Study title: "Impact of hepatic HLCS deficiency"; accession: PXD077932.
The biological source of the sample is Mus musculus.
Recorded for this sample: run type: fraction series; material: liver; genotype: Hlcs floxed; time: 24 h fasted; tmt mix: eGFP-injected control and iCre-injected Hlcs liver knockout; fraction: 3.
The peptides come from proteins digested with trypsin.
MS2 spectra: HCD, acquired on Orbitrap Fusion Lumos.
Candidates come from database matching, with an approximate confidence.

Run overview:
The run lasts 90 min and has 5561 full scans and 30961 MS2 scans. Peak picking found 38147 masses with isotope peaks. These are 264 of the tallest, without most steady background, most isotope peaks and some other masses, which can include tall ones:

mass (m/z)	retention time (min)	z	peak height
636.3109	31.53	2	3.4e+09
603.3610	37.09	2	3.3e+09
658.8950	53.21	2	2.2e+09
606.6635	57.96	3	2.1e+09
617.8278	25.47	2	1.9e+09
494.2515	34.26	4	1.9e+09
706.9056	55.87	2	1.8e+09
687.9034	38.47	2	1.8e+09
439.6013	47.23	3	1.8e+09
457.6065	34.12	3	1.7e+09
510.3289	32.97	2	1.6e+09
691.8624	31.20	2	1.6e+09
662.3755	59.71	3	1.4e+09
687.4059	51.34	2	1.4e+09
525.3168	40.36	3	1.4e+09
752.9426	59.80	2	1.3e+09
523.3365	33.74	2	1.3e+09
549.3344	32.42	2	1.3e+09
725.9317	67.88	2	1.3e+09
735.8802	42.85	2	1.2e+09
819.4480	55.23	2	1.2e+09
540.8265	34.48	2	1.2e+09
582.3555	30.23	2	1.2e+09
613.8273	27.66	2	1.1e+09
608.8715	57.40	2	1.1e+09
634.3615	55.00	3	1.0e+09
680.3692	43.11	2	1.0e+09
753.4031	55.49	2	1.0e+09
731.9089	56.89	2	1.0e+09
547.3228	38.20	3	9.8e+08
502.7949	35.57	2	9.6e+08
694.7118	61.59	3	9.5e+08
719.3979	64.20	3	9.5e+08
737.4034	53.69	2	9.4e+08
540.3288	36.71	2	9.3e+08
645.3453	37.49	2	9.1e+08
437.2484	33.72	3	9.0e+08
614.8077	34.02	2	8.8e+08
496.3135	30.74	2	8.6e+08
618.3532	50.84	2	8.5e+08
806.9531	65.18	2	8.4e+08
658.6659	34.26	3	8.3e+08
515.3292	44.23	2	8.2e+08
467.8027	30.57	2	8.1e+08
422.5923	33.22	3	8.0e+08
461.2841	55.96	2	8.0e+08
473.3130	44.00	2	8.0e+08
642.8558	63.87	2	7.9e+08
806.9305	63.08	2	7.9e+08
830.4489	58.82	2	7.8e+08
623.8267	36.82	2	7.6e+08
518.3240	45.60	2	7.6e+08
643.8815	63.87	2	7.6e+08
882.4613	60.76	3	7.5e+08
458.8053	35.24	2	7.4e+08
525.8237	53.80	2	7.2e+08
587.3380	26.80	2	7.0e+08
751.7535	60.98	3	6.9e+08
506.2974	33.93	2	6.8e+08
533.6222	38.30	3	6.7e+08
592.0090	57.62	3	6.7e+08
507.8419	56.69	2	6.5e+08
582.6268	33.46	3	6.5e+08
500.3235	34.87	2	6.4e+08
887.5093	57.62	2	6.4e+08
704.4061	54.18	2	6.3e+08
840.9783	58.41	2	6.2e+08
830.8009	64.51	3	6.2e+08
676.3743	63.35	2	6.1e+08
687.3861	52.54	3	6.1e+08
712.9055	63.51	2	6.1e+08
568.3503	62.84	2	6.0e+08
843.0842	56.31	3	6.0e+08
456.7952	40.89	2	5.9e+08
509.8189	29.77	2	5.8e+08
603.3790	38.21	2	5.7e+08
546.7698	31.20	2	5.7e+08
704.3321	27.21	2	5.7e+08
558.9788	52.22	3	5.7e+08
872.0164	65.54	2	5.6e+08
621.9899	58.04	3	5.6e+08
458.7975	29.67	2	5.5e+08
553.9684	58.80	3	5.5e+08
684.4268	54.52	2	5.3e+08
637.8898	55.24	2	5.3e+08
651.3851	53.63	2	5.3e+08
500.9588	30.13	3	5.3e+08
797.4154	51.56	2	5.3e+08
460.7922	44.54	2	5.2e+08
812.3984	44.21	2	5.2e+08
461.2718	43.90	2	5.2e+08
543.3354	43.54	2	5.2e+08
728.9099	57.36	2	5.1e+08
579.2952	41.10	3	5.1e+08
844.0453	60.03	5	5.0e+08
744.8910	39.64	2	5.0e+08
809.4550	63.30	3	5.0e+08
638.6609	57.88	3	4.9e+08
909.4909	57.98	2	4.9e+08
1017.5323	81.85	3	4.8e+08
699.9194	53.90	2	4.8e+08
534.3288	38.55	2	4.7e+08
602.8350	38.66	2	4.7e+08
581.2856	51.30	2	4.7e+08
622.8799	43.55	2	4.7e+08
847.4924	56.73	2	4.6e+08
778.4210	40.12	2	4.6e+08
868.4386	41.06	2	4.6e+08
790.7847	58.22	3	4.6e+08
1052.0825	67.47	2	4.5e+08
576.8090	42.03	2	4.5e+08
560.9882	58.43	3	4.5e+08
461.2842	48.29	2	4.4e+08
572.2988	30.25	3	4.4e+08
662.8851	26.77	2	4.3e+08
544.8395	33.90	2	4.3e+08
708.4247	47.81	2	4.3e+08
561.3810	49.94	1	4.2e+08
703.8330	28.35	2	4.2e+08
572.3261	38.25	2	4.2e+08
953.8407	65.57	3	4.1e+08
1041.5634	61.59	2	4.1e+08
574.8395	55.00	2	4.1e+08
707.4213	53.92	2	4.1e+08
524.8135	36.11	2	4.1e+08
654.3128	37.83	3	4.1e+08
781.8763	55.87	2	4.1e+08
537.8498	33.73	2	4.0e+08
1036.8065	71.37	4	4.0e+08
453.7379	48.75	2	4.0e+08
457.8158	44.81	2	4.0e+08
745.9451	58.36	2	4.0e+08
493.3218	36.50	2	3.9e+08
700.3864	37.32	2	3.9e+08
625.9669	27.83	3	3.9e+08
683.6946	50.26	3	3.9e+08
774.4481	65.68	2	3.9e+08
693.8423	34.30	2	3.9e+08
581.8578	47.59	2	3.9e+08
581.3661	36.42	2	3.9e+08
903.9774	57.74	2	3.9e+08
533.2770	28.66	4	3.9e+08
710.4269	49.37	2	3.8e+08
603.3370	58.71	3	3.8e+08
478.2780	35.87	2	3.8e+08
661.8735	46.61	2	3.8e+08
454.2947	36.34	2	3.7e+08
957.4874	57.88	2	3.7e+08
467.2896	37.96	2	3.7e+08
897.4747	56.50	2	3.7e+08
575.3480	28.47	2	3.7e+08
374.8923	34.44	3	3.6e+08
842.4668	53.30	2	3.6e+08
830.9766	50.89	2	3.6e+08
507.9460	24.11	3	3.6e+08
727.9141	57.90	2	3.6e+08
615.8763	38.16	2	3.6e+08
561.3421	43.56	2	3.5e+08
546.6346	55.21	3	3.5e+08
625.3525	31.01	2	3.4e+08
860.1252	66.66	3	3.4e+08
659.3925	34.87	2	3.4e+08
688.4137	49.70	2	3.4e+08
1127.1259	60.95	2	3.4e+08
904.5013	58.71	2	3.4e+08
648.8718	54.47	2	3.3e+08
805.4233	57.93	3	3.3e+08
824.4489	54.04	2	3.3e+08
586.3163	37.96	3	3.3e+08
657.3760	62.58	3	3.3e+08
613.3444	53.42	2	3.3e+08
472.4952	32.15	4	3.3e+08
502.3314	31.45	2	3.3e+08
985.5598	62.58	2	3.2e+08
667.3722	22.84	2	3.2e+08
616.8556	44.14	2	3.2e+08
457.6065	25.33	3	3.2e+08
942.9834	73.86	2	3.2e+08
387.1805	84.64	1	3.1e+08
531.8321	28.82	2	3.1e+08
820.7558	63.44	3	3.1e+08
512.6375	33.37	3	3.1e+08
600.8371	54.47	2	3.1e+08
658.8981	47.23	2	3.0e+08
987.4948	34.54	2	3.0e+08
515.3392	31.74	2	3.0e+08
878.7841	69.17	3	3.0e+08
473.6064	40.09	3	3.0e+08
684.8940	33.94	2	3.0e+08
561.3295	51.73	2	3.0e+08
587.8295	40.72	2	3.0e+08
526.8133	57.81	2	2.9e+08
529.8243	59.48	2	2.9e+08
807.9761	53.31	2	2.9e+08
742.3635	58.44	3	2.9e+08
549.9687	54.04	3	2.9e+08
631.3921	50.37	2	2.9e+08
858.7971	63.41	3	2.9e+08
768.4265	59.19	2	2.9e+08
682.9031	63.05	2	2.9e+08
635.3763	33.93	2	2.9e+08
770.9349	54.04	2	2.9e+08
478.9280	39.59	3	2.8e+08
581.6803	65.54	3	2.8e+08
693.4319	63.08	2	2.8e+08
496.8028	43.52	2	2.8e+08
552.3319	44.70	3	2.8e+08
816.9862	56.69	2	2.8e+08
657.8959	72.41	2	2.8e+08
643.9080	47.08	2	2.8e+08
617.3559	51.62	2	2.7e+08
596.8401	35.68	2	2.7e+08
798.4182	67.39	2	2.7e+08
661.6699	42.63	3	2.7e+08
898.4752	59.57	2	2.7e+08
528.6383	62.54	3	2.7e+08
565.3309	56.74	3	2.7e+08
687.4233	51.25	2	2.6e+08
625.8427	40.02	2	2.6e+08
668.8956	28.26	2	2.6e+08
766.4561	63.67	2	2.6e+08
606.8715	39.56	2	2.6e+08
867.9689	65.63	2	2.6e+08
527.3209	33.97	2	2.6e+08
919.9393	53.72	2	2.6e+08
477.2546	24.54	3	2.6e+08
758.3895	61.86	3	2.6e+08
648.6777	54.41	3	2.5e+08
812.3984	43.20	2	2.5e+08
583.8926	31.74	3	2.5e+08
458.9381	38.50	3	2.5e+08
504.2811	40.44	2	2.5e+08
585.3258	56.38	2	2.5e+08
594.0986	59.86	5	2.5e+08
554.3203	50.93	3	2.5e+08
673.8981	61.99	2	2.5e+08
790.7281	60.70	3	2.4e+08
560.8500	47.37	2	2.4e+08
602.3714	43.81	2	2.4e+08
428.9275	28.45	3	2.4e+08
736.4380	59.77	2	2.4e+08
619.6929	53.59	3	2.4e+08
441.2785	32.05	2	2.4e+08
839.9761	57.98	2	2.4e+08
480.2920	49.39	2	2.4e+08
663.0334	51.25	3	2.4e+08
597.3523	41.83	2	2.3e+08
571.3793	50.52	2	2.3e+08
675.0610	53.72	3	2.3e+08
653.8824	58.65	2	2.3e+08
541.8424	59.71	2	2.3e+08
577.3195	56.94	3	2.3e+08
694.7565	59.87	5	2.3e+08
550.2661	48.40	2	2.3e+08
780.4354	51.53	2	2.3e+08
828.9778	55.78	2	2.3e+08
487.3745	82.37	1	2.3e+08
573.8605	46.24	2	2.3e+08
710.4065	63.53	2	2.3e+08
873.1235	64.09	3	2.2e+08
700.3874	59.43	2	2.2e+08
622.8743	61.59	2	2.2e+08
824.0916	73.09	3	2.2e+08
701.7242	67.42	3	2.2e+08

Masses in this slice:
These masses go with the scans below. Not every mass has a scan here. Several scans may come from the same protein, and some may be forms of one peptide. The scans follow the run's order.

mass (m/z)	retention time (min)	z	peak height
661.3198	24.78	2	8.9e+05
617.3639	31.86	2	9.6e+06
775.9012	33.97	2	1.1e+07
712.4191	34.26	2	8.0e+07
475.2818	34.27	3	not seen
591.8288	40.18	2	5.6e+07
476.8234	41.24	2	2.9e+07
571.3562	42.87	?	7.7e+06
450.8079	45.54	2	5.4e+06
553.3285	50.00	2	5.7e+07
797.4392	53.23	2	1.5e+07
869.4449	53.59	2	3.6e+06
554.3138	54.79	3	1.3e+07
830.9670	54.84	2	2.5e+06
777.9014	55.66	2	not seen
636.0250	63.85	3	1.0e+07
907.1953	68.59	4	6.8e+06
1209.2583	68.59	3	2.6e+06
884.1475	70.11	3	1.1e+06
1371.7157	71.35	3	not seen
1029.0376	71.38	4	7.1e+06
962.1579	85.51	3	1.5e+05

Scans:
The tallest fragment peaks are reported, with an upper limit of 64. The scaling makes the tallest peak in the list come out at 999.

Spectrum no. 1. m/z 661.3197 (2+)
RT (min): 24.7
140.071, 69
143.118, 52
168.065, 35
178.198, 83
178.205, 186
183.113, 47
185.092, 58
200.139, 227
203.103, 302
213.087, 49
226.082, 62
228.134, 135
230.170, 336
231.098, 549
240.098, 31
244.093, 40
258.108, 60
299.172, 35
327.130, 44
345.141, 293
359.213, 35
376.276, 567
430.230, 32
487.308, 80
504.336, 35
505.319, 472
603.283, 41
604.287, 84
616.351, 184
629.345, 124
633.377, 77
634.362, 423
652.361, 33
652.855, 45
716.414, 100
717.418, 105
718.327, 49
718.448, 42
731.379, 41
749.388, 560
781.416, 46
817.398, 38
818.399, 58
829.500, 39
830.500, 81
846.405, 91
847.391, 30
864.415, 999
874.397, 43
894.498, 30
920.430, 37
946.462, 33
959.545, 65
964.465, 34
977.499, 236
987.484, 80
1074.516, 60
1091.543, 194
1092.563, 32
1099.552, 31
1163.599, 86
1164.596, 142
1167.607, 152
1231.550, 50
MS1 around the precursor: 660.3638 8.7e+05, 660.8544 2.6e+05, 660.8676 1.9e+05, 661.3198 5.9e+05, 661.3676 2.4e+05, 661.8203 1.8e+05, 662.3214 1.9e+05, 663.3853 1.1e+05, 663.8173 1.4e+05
Candidate peptides:
#1 TENLDDEEK(+229.16) (almost certain)
Annotated peaks: internal NL-CO = 200.139; a2 = 203.103; b2-H2O = 213.087; internal EN-H2O = 226.082; internal NL = 228.134; intact tag = 230.170; b2 = 231.098; internal EN = 244.093; b3-H2O = 327.130; b3 = 345.141; y1 = 376.276; y2-H2O = 487.308; y2 = 505.319; y3-H2O = 616.351; y3 = 634.362; y4-H2O = 731.379; y4 = 749.388; y5-H2O = 846.405; y5-NH3 = 847.391; y5 = 864.415; y6 = 977.499; y7-NH3 = 1074.516; y7 = 1091.543

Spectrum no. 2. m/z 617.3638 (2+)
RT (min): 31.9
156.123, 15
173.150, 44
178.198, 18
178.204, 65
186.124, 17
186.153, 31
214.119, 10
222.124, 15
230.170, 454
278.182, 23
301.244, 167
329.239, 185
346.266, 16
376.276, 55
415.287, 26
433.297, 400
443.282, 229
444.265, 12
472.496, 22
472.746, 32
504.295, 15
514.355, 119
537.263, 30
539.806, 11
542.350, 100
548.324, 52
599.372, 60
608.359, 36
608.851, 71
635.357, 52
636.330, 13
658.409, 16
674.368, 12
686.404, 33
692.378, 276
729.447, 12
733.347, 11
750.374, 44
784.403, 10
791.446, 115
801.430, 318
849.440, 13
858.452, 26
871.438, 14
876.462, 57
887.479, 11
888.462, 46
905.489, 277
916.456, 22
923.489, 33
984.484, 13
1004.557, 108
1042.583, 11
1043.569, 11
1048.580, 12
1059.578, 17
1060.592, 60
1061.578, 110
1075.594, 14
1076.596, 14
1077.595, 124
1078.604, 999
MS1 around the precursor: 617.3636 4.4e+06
Candidate peptides:
#1 (+229.16)-VNVGSDGK(+229.16) (almost certain)
Annotated peaks: internal NV-CO = 186.124; internal NV = 214.119; intact tag = 230.170; a1 = 301.244; b1 = 329.239; y1 = 376.276; a2 = 415.287; y2 = 433.297; b2 = 443.282; a3 = 514.355; b3 = 542.350; y3 = 548.324; b4 = 599.372; precursor-H2O^2 = 608.359; precursor-NH3^2 = 608.851; y4 = 635.357; a5 = 658.409; y5-H2O = 674.368; b5 = 686.404; y5 = 692.378; b6-NH3 = 784.403; y6 = 791.446; b6 = 801.430; b7 = 858.452; y7-H2O = 887.479; y7-NH3 = 888.462; y7 = 905.489

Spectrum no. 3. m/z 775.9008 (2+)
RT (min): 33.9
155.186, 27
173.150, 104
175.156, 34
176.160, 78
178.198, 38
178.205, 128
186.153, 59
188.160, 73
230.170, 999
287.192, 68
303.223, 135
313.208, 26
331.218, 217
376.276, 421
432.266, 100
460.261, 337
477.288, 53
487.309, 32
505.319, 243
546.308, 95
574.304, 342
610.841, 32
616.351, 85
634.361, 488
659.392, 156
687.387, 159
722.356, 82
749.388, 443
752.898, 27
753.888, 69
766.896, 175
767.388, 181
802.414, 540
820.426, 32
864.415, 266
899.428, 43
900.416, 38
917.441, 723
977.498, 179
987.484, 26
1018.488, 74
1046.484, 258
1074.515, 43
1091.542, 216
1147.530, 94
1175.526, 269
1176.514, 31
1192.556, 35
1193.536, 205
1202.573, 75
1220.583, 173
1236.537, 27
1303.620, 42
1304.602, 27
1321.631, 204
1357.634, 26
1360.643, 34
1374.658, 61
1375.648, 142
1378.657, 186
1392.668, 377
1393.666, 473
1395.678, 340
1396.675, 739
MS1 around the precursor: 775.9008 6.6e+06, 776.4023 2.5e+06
Relative to scan 1, the neutral mass is about 229.16 Da heavier. Recurring here: scan 1's y1, y2, y3, y4, y5, y6 and y7. Shifted by that mass: that scan's b2 to 460.261, b3 to 574.304.
Candidate peptides:
#1 (+229.16)-TENLDDEEK(+229.16) (almost certain)
Annotated peaks: intact tag = 230.170; a1 = 303.223; b1 = 331.218; y1 = 376.276; a2 = 432.266; b2 = 460.261; y2-H2O = 487.309; y2 = 505.319; a3 = 546.308; b3 = 574.304; y3-H2O = 616.351; y3 = 634.361; a4 = 659.392; b4 = 687.387; y4 = 749.388; precursor-H2O^2 = 766.896; precursor-NH3^2 = 767.388; b5 = 802.414; y5 = 864.415; b6-H2O = 899.428; b6-NH3 = 900.416; b6 = 917.441; y6 = 977.498; a7 = 1018.488; b7 = 1046.484; y7-NH3 = 1074.515; y7 = 1091.542; a8 = 1147.530; b8 = 1175.526; y8-H2O = 1202.573; y8 = 1220.583

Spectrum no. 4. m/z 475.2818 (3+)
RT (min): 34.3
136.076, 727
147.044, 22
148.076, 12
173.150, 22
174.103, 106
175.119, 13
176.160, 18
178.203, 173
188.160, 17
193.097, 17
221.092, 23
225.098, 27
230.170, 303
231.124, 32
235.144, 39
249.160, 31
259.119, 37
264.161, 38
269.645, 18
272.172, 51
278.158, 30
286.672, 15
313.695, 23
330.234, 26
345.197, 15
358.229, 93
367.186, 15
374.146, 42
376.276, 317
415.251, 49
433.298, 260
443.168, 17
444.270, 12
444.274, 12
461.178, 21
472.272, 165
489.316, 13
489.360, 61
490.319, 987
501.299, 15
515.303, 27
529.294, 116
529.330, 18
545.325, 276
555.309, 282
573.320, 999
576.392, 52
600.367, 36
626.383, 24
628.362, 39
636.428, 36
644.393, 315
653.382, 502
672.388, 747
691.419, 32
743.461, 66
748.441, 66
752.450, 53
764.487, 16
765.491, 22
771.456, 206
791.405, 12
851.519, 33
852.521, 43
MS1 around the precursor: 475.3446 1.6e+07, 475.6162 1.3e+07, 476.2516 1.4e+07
Candidate peptides:
#1 (+229.16)-QGGTVVYGGK(+229.16) (almost certain)
Annotated peaks: Y immonium = 136.076; internal YG-CO = 193.097; internal YG = 221.092; intact tag = 230.170; a1 = 330.234; b1 = 358.229; y1 = 376.276; b2 = 415.251; y2 = 433.298; a3 = 444.274; b3 = 472.272; y3 = 490.319; a4 = 545.325; b4-H2O = 555.309; b4 = 573.320; a5 = 644.393; y4 = 653.382; b5 = 672.388; a6 = 743.461; y5 = 752.450; b6 = 771.456; y6 = 851.519

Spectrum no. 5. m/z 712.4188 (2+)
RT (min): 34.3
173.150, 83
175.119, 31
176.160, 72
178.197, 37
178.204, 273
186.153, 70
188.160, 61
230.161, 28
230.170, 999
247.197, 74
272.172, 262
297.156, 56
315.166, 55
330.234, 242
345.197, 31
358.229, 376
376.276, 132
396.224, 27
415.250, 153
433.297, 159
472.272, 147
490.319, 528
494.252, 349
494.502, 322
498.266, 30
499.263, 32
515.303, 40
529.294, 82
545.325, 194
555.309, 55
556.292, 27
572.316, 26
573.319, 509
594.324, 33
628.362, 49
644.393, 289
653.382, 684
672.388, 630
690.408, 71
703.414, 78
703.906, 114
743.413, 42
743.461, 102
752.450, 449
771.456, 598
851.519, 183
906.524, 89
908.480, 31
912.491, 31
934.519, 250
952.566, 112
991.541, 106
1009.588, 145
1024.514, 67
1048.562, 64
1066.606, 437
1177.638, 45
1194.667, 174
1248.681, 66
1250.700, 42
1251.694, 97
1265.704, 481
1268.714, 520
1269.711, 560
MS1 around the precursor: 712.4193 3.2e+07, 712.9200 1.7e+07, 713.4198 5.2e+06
The same neutral mass as scan 4, at another charge and at about the same time. Shared peaks include that scan's b5, b6, y1, y2, y3, y4, y5 and y6.
Candidate peptides:
#1 (+229.16)-QGGTVVYGGK(+229.16) (almost certain)
Annotated peaks: intact tag = 230.170; internal GGTV = 315.166; a1 = 330.234; b1 = 358.229; y1 = 376.276; b2 = 415.250; y2 = 433.297; b3 = 472.272; y3 = 490.319; a4 = 545.325; b4-H2O = 555.309; b4-NH3 = 556.292; b4 = 573.319; a5 = 644.393; y4 = 653.382; b5 = 672.388; precursor-H2O^2 = 703.414; precursor-NH3^2 = 703.906; a6 = 743.461; y5 = 752.450; b6 = 771.456; y6 = 851.519; a7 = 906.524; b7 = 934.519; y7 = 952.566; b8 = 991.541; y8 = 1009.588; b9 = 1048.562; y9 = 1066.606

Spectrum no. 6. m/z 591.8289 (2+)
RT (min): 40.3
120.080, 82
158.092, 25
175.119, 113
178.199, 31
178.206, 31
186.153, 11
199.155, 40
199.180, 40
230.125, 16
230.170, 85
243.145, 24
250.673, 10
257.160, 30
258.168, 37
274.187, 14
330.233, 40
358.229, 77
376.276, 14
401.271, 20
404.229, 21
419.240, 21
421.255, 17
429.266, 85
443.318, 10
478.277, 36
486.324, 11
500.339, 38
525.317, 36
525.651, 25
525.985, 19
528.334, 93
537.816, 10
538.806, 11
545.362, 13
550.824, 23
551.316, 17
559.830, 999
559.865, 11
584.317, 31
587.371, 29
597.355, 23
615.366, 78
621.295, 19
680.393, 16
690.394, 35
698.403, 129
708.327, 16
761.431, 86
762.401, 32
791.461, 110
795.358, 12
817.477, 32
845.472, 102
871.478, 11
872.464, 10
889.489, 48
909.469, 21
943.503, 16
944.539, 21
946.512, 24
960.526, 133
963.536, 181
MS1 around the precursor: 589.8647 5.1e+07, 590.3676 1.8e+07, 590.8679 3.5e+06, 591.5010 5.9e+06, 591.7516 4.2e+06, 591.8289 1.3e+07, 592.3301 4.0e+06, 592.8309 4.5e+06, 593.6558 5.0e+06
Candidate peptides:
#1 (+229.16)-QAVSM(+15.99)FVR (almost certain)
Annotated peaks: F immonium = 120.080; y1-NH3 = 158.092; y1 = 175.119; intact tag = 230.170; y2-NH3 = 257.160; y2 = 274.187; a1 = 330.233; b1 = 358.229; a2 = 401.271; y3-NH3 = 404.229; y3 = 421.255; b2 = 429.266; a3 = 500.339; b3 = 528.334; precursor-CH4SO^2 = 559.830; a4 = 587.371; b4-H2O = 597.355; b4 = 615.366; y6-CH4SO = 690.394; b5-CH4SO = 698.403; y7-CH4SO = 761.431; b5 = 762.401; b6-CH4SO = 845.472; b6 = 909.469; b7-CH4SO = 944.539

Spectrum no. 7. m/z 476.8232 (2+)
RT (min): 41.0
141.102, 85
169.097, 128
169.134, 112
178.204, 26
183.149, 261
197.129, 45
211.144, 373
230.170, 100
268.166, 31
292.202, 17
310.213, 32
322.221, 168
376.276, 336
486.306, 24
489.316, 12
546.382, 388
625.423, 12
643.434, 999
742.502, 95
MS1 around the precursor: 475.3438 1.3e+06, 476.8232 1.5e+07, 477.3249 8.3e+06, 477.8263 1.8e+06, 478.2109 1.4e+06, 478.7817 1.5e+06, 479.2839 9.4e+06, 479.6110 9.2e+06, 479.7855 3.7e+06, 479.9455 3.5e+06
Candidate peptides:
#1 LPVPAVK(+229.16) (highly likely)
Annotated peaks: internal PA-CO = 141.102; internal PA = 169.097; internal PV-CO = 169.134; a2 = 183.149; internal PV = 197.129; b2 = 211.144; intact tag = 230.170; internal VPA = 268.166; b3-H2O = 292.202; b3 = 310.213; y4^2 = 322.221; y1 = 376.276; y3 = 546.382; y4-H2O = 625.423; y4 = 643.434; y5 = 742.502

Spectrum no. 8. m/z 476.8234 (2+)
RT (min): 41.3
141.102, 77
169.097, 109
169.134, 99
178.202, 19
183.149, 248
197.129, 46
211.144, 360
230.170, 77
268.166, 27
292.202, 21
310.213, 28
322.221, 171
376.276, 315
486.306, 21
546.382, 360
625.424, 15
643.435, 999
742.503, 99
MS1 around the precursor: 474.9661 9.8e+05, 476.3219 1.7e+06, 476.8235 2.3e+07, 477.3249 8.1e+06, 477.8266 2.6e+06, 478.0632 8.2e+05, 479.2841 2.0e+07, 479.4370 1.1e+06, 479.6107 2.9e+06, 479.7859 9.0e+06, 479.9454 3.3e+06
Same precursor as scan 7 and at about the same time. Recurring here: scan 7's b2, b3, y1, y3, y4, y4^2 and y5.
Candidate peptides:
#1 LPVPAVK(+229.16) (highly likely)
Annotated peaks: internal PA-CO = 141.102; internal PA = 169.097; internal PV-CO = 169.134; a2 = 183.149; internal PV = 197.129; b2 = 211.144; intact tag = 230.170; internal VPA = 268.166; b3-H2O = 292.202; b3 = 310.213; y4^2 = 322.221; y1 = 376.276; y3 = 546.382; y4-H2O = 625.424; y4 = 643.435; y5 = 742.503

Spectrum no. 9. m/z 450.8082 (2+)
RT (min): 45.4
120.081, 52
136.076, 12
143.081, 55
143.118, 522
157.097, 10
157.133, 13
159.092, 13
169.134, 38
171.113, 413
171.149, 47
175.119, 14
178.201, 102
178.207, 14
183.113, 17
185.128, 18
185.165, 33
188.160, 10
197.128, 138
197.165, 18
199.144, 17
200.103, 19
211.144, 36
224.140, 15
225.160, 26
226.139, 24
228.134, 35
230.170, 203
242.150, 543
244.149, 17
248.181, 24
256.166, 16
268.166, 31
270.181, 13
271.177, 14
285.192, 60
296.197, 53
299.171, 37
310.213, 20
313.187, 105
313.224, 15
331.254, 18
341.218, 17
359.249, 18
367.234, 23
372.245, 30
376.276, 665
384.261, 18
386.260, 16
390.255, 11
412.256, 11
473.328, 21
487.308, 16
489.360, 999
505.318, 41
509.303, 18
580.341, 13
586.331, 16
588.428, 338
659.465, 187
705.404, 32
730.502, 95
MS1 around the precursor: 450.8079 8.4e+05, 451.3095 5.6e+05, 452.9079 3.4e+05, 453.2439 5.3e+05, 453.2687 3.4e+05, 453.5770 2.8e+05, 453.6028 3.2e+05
Candidate peptides:
#1 GLAAVLK(+229.16) (highly likely)
Annotated peaks: internal AA = 143.081; a2 = 143.118; internal LA-CO = 157.133; b2 = 171.113; internal LA = 185.128; b3-H2O = 224.140; intact tag = 230.170; b3 = 242.150; internal LAA = 256.166; a4 = 285.192; b4 = 313.187; y1-NH3 = 359.249; y1 = 376.276; a5 = 384.261; b5 = 412.256; y2 = 489.360; y3 = 588.428; y4 = 659.465; y5 = 730.502

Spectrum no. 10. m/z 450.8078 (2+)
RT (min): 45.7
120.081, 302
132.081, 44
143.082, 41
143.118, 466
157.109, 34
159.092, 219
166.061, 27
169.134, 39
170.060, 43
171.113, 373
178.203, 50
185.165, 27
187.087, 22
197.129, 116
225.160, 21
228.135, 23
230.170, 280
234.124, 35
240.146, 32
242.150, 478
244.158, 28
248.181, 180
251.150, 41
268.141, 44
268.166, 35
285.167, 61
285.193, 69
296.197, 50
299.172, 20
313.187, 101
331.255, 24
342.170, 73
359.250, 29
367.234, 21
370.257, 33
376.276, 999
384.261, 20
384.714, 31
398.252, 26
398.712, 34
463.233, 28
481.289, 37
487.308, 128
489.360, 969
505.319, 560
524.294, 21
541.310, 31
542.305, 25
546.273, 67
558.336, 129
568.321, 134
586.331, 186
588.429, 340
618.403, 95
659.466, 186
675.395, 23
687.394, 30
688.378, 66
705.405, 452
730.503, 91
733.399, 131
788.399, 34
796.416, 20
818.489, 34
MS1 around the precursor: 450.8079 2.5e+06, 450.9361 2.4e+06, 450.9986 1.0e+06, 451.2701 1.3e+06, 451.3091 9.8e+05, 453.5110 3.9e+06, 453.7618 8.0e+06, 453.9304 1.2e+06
Same precursor as scan 9 and at about the same time. Recurring here: scan 9's b2, b3, b4, y1, y2, y3, y4 and y5.
Candidate peptides:
#1 GLAAVLK(+229.16) (highly likely)
Annotated peaks: internal AA = 143.082; a2 = 143.118; b2 = 171.113; intact tag = 230.170; b3 = 242.150; a4 = 285.193; b4 = 313.187; y1-NH3 = 359.250; y1 = 376.276; y2 = 489.360; y3 = 588.429; y4 = 659.466; y5 = 730.503

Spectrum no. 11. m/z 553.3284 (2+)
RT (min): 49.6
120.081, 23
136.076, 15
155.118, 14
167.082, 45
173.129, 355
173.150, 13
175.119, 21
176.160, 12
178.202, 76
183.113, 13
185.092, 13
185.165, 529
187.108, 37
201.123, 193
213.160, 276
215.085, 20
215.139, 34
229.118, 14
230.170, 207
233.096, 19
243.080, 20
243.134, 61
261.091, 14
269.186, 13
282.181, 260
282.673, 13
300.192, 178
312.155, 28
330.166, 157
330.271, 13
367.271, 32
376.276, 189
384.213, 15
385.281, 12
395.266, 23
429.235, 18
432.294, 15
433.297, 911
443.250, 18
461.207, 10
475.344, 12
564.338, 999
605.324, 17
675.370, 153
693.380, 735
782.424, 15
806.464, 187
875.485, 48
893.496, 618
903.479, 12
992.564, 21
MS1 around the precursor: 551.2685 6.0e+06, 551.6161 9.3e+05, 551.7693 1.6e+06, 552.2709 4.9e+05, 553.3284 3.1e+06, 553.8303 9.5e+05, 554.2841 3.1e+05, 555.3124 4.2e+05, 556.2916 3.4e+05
Candidate peptides:
#1 LVSLEMGK(+229.16) (almost certain)
Annotated peaks: internal SL-CO = 173.129; internal SL-H2O = 183.113; a2 = 185.165; internal VS = 187.108; internal SL = 201.123; b2 = 213.160; internal LE-CO = 215.139; intact tag = 230.170; internal EM-CO = 233.096; internal EM-H2O = 243.080; internal LE = 243.134; internal EM = 261.091; b3-H2O = 282.181; b3 = 300.192; internal SLE-H2O = 312.155; internal SLE = 330.166; y1 = 376.276; b4-H2O = 395.266; internal VSLE = 429.235; y2 = 433.297; internal SLEM = 461.207; y3 = 564.338; y4-H2O = 675.370; y4 = 693.380; y5 = 806.464; y6-H2O = 875.485; y6 = 893.496; y7 = 992.564

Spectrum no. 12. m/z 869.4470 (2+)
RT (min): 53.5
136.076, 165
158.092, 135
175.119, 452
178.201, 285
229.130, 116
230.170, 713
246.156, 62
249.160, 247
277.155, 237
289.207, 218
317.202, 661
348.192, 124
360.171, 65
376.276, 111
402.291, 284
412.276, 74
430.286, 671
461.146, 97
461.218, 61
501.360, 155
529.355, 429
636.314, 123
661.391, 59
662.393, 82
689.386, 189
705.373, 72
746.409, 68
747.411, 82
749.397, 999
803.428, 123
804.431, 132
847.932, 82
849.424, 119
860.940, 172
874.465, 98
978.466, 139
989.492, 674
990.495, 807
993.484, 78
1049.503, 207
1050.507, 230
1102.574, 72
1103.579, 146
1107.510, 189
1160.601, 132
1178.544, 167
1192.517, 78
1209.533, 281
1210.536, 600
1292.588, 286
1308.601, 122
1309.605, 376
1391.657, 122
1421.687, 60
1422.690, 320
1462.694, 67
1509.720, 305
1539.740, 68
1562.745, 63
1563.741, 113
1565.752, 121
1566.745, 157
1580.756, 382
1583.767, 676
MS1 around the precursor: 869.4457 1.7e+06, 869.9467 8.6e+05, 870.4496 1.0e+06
Candidate peptides:
#1 (+229.16)-SLVC(+57.02)GGADIGTTMAR (almost certain)
Annotated peaks: y1-NH3 = 158.092; y1 = 175.119; y2-NH3 = 229.130; intact tag = 230.170; y2 = 246.156; a1 = 289.207; b1 = 317.202; y3-NH3 = 360.171; a2 = 402.291; b2-H2O = 412.276; b2 = 430.286; y4-NH3 = 461.218; a3 = 501.360; b3 = 529.355; y6 = 636.314; a4 = 661.391; b4 = 689.386; b5 = 746.409; y7 = 749.397; b6 = 803.428; precursor-NH3^2 = 860.940; b7 = 874.465; b8 = 989.492; b8 M+1 = 990.495; y11 = 1049.503; y11 M+1 = 1050.507; b9 = 1102.574; y12-NH3 = 1192.517; y12 = 1209.533; y13 = 1308.601; y14 = 1421.687

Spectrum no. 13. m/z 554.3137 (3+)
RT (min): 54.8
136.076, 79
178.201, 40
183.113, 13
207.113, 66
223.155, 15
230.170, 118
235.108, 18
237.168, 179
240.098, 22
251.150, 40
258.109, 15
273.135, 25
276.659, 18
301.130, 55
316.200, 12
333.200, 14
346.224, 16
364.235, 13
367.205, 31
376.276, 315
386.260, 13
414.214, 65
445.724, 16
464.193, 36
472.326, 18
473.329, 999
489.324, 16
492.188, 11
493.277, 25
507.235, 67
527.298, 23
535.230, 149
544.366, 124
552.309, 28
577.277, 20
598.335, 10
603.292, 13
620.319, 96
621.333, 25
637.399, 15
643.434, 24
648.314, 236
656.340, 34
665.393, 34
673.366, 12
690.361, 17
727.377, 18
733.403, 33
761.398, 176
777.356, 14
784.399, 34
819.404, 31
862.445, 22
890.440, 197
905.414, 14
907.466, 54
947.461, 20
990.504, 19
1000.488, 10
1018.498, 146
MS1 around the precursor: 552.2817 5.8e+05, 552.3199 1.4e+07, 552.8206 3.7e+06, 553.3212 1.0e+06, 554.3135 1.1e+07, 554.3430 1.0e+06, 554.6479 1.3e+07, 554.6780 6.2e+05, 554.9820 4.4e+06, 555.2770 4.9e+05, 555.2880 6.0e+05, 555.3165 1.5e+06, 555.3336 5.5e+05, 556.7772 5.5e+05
Candidate peptides:
#1 AYYHLLEQVAPK(+229.16) (almost certain)
Annotated peaks: Y immonium = 136.076; a2 = 207.113; internal HL-CO = 223.155; intact tag = 230.170; b2 = 235.108; y2^2 = 237.168; internal EQ-H2O = 240.098; internal HL = 251.150; internal EQ = 258.109; internal YH-CO = 273.135; internal YH = 301.130; internal HLL = 364.235; y1 = 376.276; internal YHL = 414.214; b7^2 = 445.724; internal YYH = 464.193; y2 = 473.329; internal HLLE = 493.277; a4 = 507.235; internal YHLL = 527.298; b4 = 535.230; y3 = 544.366; internal YYHL = 577.277; a5 = 620.319; y4 = 643.434; b5 = 648.314; a6 = 733.403; b6 = 761.398; a7 = 862.445; b7 = 890.440; a8 = 990.504; b8-H2O = 1000.488; b8 = 1018.498

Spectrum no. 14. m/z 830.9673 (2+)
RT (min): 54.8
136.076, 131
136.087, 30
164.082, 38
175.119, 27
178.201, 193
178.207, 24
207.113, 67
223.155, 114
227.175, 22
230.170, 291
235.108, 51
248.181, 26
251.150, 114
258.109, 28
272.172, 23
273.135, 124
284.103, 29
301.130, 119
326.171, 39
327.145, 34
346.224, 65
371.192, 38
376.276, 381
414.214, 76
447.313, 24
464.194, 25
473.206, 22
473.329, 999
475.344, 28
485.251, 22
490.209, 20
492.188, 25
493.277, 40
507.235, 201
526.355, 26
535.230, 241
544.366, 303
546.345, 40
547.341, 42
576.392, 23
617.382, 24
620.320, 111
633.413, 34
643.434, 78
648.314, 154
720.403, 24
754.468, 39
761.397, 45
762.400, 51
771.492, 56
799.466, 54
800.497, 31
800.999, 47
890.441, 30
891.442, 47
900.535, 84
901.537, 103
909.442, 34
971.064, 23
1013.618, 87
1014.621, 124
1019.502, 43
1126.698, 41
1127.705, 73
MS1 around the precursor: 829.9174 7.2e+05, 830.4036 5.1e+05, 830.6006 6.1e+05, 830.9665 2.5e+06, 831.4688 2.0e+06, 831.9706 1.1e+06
Same neutral mass as scan 13, in a different charge state and at about the same time. Shared peaks include that scan's b4, b5, b6, b7, y1, y2, y3 and y4.
Candidate peptides:
#1 AYYHLLEQVAPK(+229.16) (almost certain)
Annotated peaks: Y immonium = 136.076; a2 = 207.113; internal HL-CO = 223.155; internal LL = 227.175; intact tag = 230.170; b2 = 235.108; internal HL = 251.150; internal EQ = 258.109; internal YH-CO = 273.135; internal YH = 301.130; internal LEQ = 371.192; y1 = 376.276; internal YHL = 414.214; internal YYH = 464.194; y2 = 473.329; internal HLLE = 493.277; a4 = 507.235; y3-H2O = 526.355; b4 = 535.230; y3 = 544.366; a5 = 620.320; y4 = 643.434; b5 = 648.314; y5-NH3 = 754.468; b6 = 761.397; y5 = 771.492; b7 = 890.441; y6 = 900.535; y7 = 1013.618; y8 = 1126.698

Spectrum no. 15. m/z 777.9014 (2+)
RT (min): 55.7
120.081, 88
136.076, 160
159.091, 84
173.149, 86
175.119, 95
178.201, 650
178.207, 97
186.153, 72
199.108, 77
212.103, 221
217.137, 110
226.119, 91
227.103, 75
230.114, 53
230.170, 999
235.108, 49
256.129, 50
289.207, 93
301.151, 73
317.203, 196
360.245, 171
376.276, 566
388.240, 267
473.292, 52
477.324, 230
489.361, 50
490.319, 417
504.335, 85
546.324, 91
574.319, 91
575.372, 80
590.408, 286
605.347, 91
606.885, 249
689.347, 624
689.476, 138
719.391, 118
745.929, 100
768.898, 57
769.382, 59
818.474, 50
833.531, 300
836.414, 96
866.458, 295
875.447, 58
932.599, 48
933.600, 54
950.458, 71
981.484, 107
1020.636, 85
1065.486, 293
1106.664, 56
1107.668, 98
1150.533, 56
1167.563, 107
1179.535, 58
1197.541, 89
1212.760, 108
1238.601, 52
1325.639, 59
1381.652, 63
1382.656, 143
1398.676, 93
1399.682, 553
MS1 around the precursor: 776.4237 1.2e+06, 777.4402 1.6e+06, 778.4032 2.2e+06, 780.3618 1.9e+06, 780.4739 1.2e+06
Candidate peptides:
#1 (+229.16)-SAWDFNDNK(+229.16) (almost certain)
Annotated peaks: F immonium = 120.081; W immonium = 159.091; intact tag = 230.170; a1 = 289.207; b1 = 317.203; a2 = 360.245; y1 = 376.276; b2 = 388.240; y2-NH3 = 473.292; y2 = 490.319; a3 = 546.324; b3 = 574.319; y3 = 605.347; b4 = 689.347; y4 = 719.391; precursor-H2O^2 = 768.898; precursor-NH3^2 = 769.382; b5 = 836.414; y5 = 866.458; b6 = 950.458; y6 = 981.484; b7 = 1065.486; y7-NH3 = 1150.533; y7 = 1167.563; b8 = 1179.535; y8 = 1238.601

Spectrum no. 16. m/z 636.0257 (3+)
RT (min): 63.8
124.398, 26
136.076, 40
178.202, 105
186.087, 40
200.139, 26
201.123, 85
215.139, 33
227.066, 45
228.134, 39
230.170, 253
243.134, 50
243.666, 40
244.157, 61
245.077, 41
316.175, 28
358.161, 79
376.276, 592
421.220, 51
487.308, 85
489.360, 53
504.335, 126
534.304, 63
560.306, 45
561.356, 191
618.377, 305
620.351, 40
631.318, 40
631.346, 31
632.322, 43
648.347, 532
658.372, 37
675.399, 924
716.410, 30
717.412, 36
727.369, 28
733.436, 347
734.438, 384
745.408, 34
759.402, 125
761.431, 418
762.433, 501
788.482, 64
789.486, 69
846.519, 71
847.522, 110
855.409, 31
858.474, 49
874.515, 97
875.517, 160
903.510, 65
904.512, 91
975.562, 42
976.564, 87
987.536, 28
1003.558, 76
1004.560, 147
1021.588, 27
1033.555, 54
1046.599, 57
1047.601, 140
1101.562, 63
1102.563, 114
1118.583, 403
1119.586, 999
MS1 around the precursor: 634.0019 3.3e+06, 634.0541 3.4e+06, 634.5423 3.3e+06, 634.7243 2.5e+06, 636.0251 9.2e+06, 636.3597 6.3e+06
Candidate peptides:
#1 RYTLNILEDIGGGQK(+229.16) (almost certain)
Annotated peaks: Y immonium = 136.076; internal GQ = 186.087; internal LN-CO = 200.139; internal TL = 215.139; internal ED-H2O = 227.066; internal LN = 228.134; intact tag = 230.170; internal LE = 243.134; y2-NH3^2 = 244.157; internal ED = 245.077; internal LED = 358.161; y1 = 376.276; b3 = 421.220; y2-NH3 = 487.308; y2 = 504.335; b4 = 534.304; y3 = 561.356; y4 = 618.377; a5 = 620.351; b5-NH3 = 631.318; b5 = 648.347; y5-NH3 = 658.372; y5 = 675.399; a6 = 733.436; b6 = 761.431; y6 = 788.482; a7 = 846.519; b7 = 874.515; y7 = 903.510; a8 = 975.562; b8 = 1003.558; b9-NH3 = 1101.562; b9 = 1118.583

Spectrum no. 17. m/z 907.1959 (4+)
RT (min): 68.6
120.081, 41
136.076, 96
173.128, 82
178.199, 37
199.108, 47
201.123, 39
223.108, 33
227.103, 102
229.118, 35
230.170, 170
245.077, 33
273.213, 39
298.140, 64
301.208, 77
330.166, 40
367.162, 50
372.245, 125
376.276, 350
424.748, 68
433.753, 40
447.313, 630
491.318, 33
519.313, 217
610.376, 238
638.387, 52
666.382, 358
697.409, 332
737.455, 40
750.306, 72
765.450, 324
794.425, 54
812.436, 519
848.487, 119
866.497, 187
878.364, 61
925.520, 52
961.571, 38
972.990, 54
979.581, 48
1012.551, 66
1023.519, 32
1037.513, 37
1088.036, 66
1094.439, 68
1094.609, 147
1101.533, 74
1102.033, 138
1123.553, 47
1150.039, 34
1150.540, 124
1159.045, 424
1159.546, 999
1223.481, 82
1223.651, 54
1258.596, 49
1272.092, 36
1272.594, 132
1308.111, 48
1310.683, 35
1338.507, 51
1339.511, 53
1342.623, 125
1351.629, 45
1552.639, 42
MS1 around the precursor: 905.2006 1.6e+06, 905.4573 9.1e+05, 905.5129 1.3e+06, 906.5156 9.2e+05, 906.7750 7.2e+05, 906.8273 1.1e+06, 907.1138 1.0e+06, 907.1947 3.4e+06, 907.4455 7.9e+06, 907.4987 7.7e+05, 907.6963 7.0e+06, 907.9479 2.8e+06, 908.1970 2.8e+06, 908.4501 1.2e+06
Candidate peptides:
#1 (+229.16)-AAFFVTLDESEQGYREEDPEASIDSYAK(+229.16) (almost certain)
Annotated peaks: F immonium = 120.081; Y immonium = 136.076; internal VT-CO = 173.128; internal PE-CO = 199.108; internal VT = 201.123; internal PE = 227.103; internal LD = 229.118; intact tag = 230.170; internal DE = 245.077; a1 = 273.213; internal PEA = 298.140; b1 = 301.208; internal TLD = 330.166; b2 = 372.245; y1 = 376.276; y2 = 447.313; a3 = 491.318; b3 = 519.313; y3 = 610.376; a4 = 638.387; b4 = 666.382; y4 = 697.409; a5 = 737.455; b5 = 765.450; y5-H2O = 794.425; y5 = 812.436; b6-H2O = 848.487; b6 = 866.497; y6 = 925.520; b7-H2O = 961.571; b7 = 979.581; y7 = 1012.551; b8 = 1094.609; b17^2 = 1101.533; b17^2 M+1 = 1102.033; b18-H2O^2 = 1150.039; b18-NH3^2 = 1150.540; b18^2 = 1159.045; b18^2 M+1 = 1159.546; b9 = 1223.651; b20^2 = 1272.092; b10 = 1310.683; b22-NH3^2 = 1342.623

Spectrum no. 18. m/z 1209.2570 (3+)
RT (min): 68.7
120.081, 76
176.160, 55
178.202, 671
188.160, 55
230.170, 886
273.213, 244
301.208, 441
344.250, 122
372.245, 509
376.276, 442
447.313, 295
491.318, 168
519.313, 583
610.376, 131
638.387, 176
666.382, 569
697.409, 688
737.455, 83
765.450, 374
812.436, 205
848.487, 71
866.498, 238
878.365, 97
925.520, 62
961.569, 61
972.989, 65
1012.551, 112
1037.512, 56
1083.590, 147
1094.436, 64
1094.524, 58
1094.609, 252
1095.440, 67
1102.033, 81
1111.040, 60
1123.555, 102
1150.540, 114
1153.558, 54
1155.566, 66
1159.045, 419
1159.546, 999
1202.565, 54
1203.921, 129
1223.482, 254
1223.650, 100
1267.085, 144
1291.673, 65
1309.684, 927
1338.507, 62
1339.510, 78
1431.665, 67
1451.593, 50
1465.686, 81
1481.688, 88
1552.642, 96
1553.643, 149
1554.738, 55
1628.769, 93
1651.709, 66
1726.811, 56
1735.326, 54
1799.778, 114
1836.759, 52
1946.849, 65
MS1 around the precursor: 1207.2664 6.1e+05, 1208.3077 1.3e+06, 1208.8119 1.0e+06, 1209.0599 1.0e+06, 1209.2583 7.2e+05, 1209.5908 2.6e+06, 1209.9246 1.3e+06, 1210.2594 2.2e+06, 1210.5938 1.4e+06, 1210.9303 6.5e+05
The same neutral mass as scan 17, in a different charge state and at about the same time. Recurring here: scan 17's b18^2, y1, y2, y3, y4, y5, y6 and y7.
Candidate peptides:
#1 (+229.16)-AAFFVTLDESEQGYREEDPEASIDSYAK(+229.16) (almost certain)
Annotated peaks: F immonium = 120.081; intact tag = 230.170; a1 = 273.213; b1 = 301.208; a2 = 344.250; b2 = 372.245; y1 = 376.276; y2 = 447.313; a3 = 491.318; b3 = 519.313; y3 = 610.376; a4 = 638.387; b4 = 666.382; y4 = 697.409; a5 = 737.455; b5 = 765.450; y5 = 812.436; b6-H2O = 848.487; b6 = 866.498; y6 = 925.520; b7-H2O = 961.569; y7 = 1012.551; y8 = 1083.590; b8 = 1094.609; b18-NH3^2 = 1150.540; b18^2 = 1159.045; b18^2 M+1 = 1159.546; b9 = 1223.650; y10-H2O = 1291.673; y10 = 1309.684

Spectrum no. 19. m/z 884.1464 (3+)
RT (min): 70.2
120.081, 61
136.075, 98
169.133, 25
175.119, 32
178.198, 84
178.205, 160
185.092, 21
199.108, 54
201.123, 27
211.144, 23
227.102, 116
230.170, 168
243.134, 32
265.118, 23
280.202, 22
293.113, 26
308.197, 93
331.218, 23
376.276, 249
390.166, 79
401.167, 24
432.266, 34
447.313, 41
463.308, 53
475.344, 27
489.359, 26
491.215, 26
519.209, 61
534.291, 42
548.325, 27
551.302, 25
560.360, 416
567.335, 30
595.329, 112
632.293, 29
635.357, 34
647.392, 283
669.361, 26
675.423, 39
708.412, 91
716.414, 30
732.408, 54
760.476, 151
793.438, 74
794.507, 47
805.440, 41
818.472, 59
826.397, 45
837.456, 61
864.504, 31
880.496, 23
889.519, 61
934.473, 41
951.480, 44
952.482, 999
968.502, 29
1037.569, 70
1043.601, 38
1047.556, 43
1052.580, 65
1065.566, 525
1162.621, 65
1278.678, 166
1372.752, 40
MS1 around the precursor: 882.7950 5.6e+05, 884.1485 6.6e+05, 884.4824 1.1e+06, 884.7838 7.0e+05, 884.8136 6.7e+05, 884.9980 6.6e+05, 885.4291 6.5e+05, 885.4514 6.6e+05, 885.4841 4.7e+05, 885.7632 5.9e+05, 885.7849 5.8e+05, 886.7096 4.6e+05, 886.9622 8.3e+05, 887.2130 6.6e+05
Candidate peptides:
#1 (+229.16)-TTYLEDLPPLPEYELSPSK(+229.16) (almost certain)
Annotated peaks: Y immonium = 136.075; internal SP = 185.092; internal PE-CO = 199.108; internal LS = 201.123; internal LP = 211.144; internal PE = 227.102; intact tag = 230.170; internal LE = 243.134; internal TY = 265.118; internal EY = 293.113; internal LPP = 308.197; b1 = 331.218; y1 = 376.276; internal PEY = 390.166; b2 = 432.266; y2 = 463.308; internal PEYE = 519.209; internal PPLPE = 534.291; y3 = 560.360; a3 = 567.335; b3 = 595.329; internal PEYEL = 632.293; y4 = 647.392; b4 = 708.412; y5 = 760.476; y12^2 = 793.438; b5 = 837.456; y6 = 889.519; b6-H2O = 934.473; b6 = 952.482; a7 = 1037.569; b7-H2O = 1047.556; y7 = 1052.580; b7 = 1065.566; b8 = 1162.621; y9 = 1278.678; b10 = 1372.752

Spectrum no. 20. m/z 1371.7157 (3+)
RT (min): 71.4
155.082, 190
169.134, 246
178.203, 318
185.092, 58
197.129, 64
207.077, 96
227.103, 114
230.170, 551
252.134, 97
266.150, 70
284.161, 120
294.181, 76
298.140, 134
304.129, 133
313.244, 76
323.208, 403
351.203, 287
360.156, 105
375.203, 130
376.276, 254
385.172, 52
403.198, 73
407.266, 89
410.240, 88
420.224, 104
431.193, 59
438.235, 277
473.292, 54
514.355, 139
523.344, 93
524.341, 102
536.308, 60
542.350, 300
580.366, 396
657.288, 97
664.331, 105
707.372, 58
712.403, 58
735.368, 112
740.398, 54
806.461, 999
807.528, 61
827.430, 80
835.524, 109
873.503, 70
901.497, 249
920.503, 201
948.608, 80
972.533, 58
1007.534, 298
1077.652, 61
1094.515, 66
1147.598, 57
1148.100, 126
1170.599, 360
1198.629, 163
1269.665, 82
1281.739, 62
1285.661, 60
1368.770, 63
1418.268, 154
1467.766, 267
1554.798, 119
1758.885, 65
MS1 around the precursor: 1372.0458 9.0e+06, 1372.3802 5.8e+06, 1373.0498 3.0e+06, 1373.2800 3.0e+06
Candidate peptides:
#1 (+42.01)-AAPGPVSPEAPFDPSK(+229.16)PPVIEGFSPTVYSNPEGFK(+229.16) (highly likely)
Annotated peaks: b2 = 185.092; intact tag = 230.170; internal PGP = 252.134; internal PVS-H2O = 266.150; internal PVS = 284.161; internal PPV = 294.181; internal PEA = 298.140; internal PGPV = 351.203; internal PFD = 360.156; y1 = 376.276; internal SPEA = 385.172; internal PPVI = 407.266; internal APFD = 431.193; internal PGPVS = 438.235; y2 = 523.344; internal PSK(+229.16)-H2O = 524.341; internal PPVIE = 536.308; internal PSK(+229.16) = 542.350; y3 = 580.366; internal PEAPFD = 657.288; y5 = 806.461; internal PSK(+229.16)PPV = 835.524; internal PFDPSK(+229.16) = 901.497; y6 = 920.503; y7 = 1007.534; y19^2 = 1147.598; y19^2 M+1 = 1148.100; y8 = 1170.599; y9 = 1269.665; y22^2 = 1418.268; y11 = 1467.766; y12 = 1554.798; y14 = 1758.885

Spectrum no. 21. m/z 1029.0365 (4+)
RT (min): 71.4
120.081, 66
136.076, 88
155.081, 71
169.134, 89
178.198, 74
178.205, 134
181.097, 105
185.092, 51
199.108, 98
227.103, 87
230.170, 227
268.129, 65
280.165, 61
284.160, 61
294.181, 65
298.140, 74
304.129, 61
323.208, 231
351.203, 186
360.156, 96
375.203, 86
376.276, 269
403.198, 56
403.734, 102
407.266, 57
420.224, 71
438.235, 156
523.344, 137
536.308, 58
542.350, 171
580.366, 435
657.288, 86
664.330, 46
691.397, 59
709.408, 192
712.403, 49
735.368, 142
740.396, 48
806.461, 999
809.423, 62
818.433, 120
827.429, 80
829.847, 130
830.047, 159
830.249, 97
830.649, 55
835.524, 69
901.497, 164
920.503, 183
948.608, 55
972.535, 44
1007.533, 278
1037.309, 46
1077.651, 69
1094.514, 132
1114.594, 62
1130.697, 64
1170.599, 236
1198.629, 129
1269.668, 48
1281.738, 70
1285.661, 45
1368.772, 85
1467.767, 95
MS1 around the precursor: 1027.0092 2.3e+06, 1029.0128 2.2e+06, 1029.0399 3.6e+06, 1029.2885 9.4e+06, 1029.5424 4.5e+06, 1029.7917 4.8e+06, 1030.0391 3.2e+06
The same neutral mass as scan 20, at another charge and at about the same time. The peaks in common include that scan's y2, y3, y5, y6, y7, y8, y9 and y11.
Candidate peptides:
#1 (+42.01)-AAPGPVSPEAPFDPSK(+229.16)PPVIEGFSPTVYSNPEGFK(+229.16) (highly likely)
Annotated peaks: F immonium = 120.081; Y immonium = 136.076; internal PG = 155.081; internal PT-H2O = 181.097; b2 = 185.092; internal PT = 199.108; internal PE = 227.103; intact tag = 230.170; internal PVS = 284.160; internal PPV = 294.181; internal PEA = 298.140; internal PGPV = 351.203; internal PFD = 360.156; y1 = 376.276; y5^2 = 403.734; internal PPVI = 407.266; internal PGPVS = 438.235; y2 = 523.344; internal PPVIE = 536.308; internal PSK(+229.16) = 542.350; y3 = 580.366; internal PEAPFD = 657.288; y4-H2O = 691.397; y4 = 709.408; y5 = 806.461; internal PSK(+229.16)PPV = 835.524; internal PFDPSK(+229.16) = 901.497; y6 = 920.503; y7 = 1007.533; y8 = 1170.599; y9 = 1269.668; y11 = 1467.767

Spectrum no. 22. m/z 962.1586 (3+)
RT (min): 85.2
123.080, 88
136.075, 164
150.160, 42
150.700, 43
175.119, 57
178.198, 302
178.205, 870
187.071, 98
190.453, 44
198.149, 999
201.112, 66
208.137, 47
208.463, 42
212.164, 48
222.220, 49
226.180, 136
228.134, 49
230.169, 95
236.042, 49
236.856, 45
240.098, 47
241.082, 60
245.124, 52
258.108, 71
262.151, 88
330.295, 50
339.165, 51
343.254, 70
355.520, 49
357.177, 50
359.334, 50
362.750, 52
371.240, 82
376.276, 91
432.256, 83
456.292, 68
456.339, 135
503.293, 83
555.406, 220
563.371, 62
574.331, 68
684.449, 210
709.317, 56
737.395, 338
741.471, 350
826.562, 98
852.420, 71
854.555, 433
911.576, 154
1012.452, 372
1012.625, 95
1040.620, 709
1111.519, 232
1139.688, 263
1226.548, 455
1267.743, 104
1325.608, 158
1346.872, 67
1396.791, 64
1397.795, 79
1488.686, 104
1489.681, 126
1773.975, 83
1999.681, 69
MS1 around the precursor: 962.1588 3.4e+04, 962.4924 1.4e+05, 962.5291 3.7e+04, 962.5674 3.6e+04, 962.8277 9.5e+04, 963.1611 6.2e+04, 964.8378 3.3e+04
Candidate peptides:
#1 (+229.16)-ILVEGIGEVQEYVDVC(+57.02)DYAAGLSR (almost certain)
Annotated peaks: Y immonium = 136.075; y1 = 175.119; internal EG = 187.071; internal VQ = 228.134; intact tag = 230.169; internal QE-H2O = 240.098; y2-NH3 = 245.124; internal QE = 258.108; y2 = 262.151; internal EVQ-H2O = 339.165; b1 = 343.254; internal EVQ = 357.177; y4 = 432.256; b2 = 456.339; y5 = 503.293; b3 = 555.406; y6 = 574.331; b4 = 684.449; y7 = 737.395; b5 = 741.471; a6 = 826.562; y8 = 852.420; b6 = 854.555; b7 = 911.576; y9 = 1012.452; a8 = 1012.625; b8 = 1040.620; y10 = 1111.519; b9 = 1139.688; y11 = 1226.548; b10 = 1267.743; y12 = 1325.608; b11 = 1396.791; b11 M+1 = 1397.795; y13 = 1488.686; y13 M+1 = 1489.681

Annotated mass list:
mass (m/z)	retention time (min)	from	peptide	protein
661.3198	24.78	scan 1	TENLDDEEK(+229.16)	Lcp1
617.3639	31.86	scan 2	(+229.16)-VNVGSDGK(+229.16)	Amy2a5
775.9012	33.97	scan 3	(+229.16)-TENLDDEEK(+229.16)	Lcp1
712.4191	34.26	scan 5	(+229.16)-QGGTVVYGGK(+229.16)	Aldh7a1
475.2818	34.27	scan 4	(+229.16)-QGGTVVYGGK(+229.16)	Aldh7a1
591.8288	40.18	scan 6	(+229.16)-QAVSM(+15.99)FVR	Aldh7a1
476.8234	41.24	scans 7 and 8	LPVPAVK(+229.16)	Cpt1a
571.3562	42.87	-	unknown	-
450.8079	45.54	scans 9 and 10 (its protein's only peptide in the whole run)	GLAAVLK(+229.16)	Aspg (rests on one peptide)
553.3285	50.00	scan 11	LVSLEMGK(+229.16)	Aldh7a1
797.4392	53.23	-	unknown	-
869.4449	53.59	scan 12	(+229.16)-SLVC(+57.02)GGADIGTTMAR	Aldh7a1
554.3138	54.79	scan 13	AYYHLLEQVAPK(+229.16)	Lcp1
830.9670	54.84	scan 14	AYYHLLEQVAPK(+229.16)	Lcp1
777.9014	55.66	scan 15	(+229.16)-SAWDFNDNK(+229.16)	Amy2a5
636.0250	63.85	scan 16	RYTLNILEDIGGGQK(+229.16)	Lcp1
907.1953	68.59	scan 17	(+229.16)-AAFFVTLDESEQGYREEDPEASIDSYAK(+229.16)	Cpt1a
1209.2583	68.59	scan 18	(+229.16)-AAFFVTLDESEQGYREEDPEASIDSYAK(+229.16)	Cpt1a
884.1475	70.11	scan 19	(+229.16)-TTYLEDLPPLPEYELSPSK(+229.16)	Grsf1
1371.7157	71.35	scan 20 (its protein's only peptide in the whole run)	(+42.01)-AAPGPVSPEAPFDPSK(+229.16)PPVIEGFSPTVYSNPEGFK(+229.16)	Higd2a (rests on one peptide)
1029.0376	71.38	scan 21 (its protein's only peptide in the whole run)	(+42.01)-AAPGPVSPEAPFDPSK(+229.16)PPVIEGFSPTVYSNPEGFK(+229.16)	Higd2a (rests on one peptide)
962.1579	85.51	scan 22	(+229.16)-ILVEGIGEVQEYVDVC(+57.02)DYAAGLSR	Aldh7a1

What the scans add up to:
- Scans 1, 3, 13, 14 and 16: 3 peptides of Plastin-2 (Lcp1, Q61233). These scans cover residues 298-309, 501-515 and 571-579 of its 627 residues.
- Scans 2 and 15: 2 peptides of Pancreatic alpha-amylase 2a5 (Amy2a5, P00688). These scans cover residues 147-155 and 479-486 of its 508 residues.
- Scans 4, 5, 6, 11, 12 and 22: 5 peptides of Alpha-aminoadipic semialdehyde dehydrogenase (Aldh7a1, Q9DBF1). These scans cover residues 131-162, 249-263, 376-383 and 391-400 of its 539 residues.
- Scans 7, 8, 17 and 18: 2 peptides of Carnitine O-palmitoyltransferase 1, liver isoform (Cpt1a, P97742). These scans cover residues 174-180 and 414-441 of its 773 residues.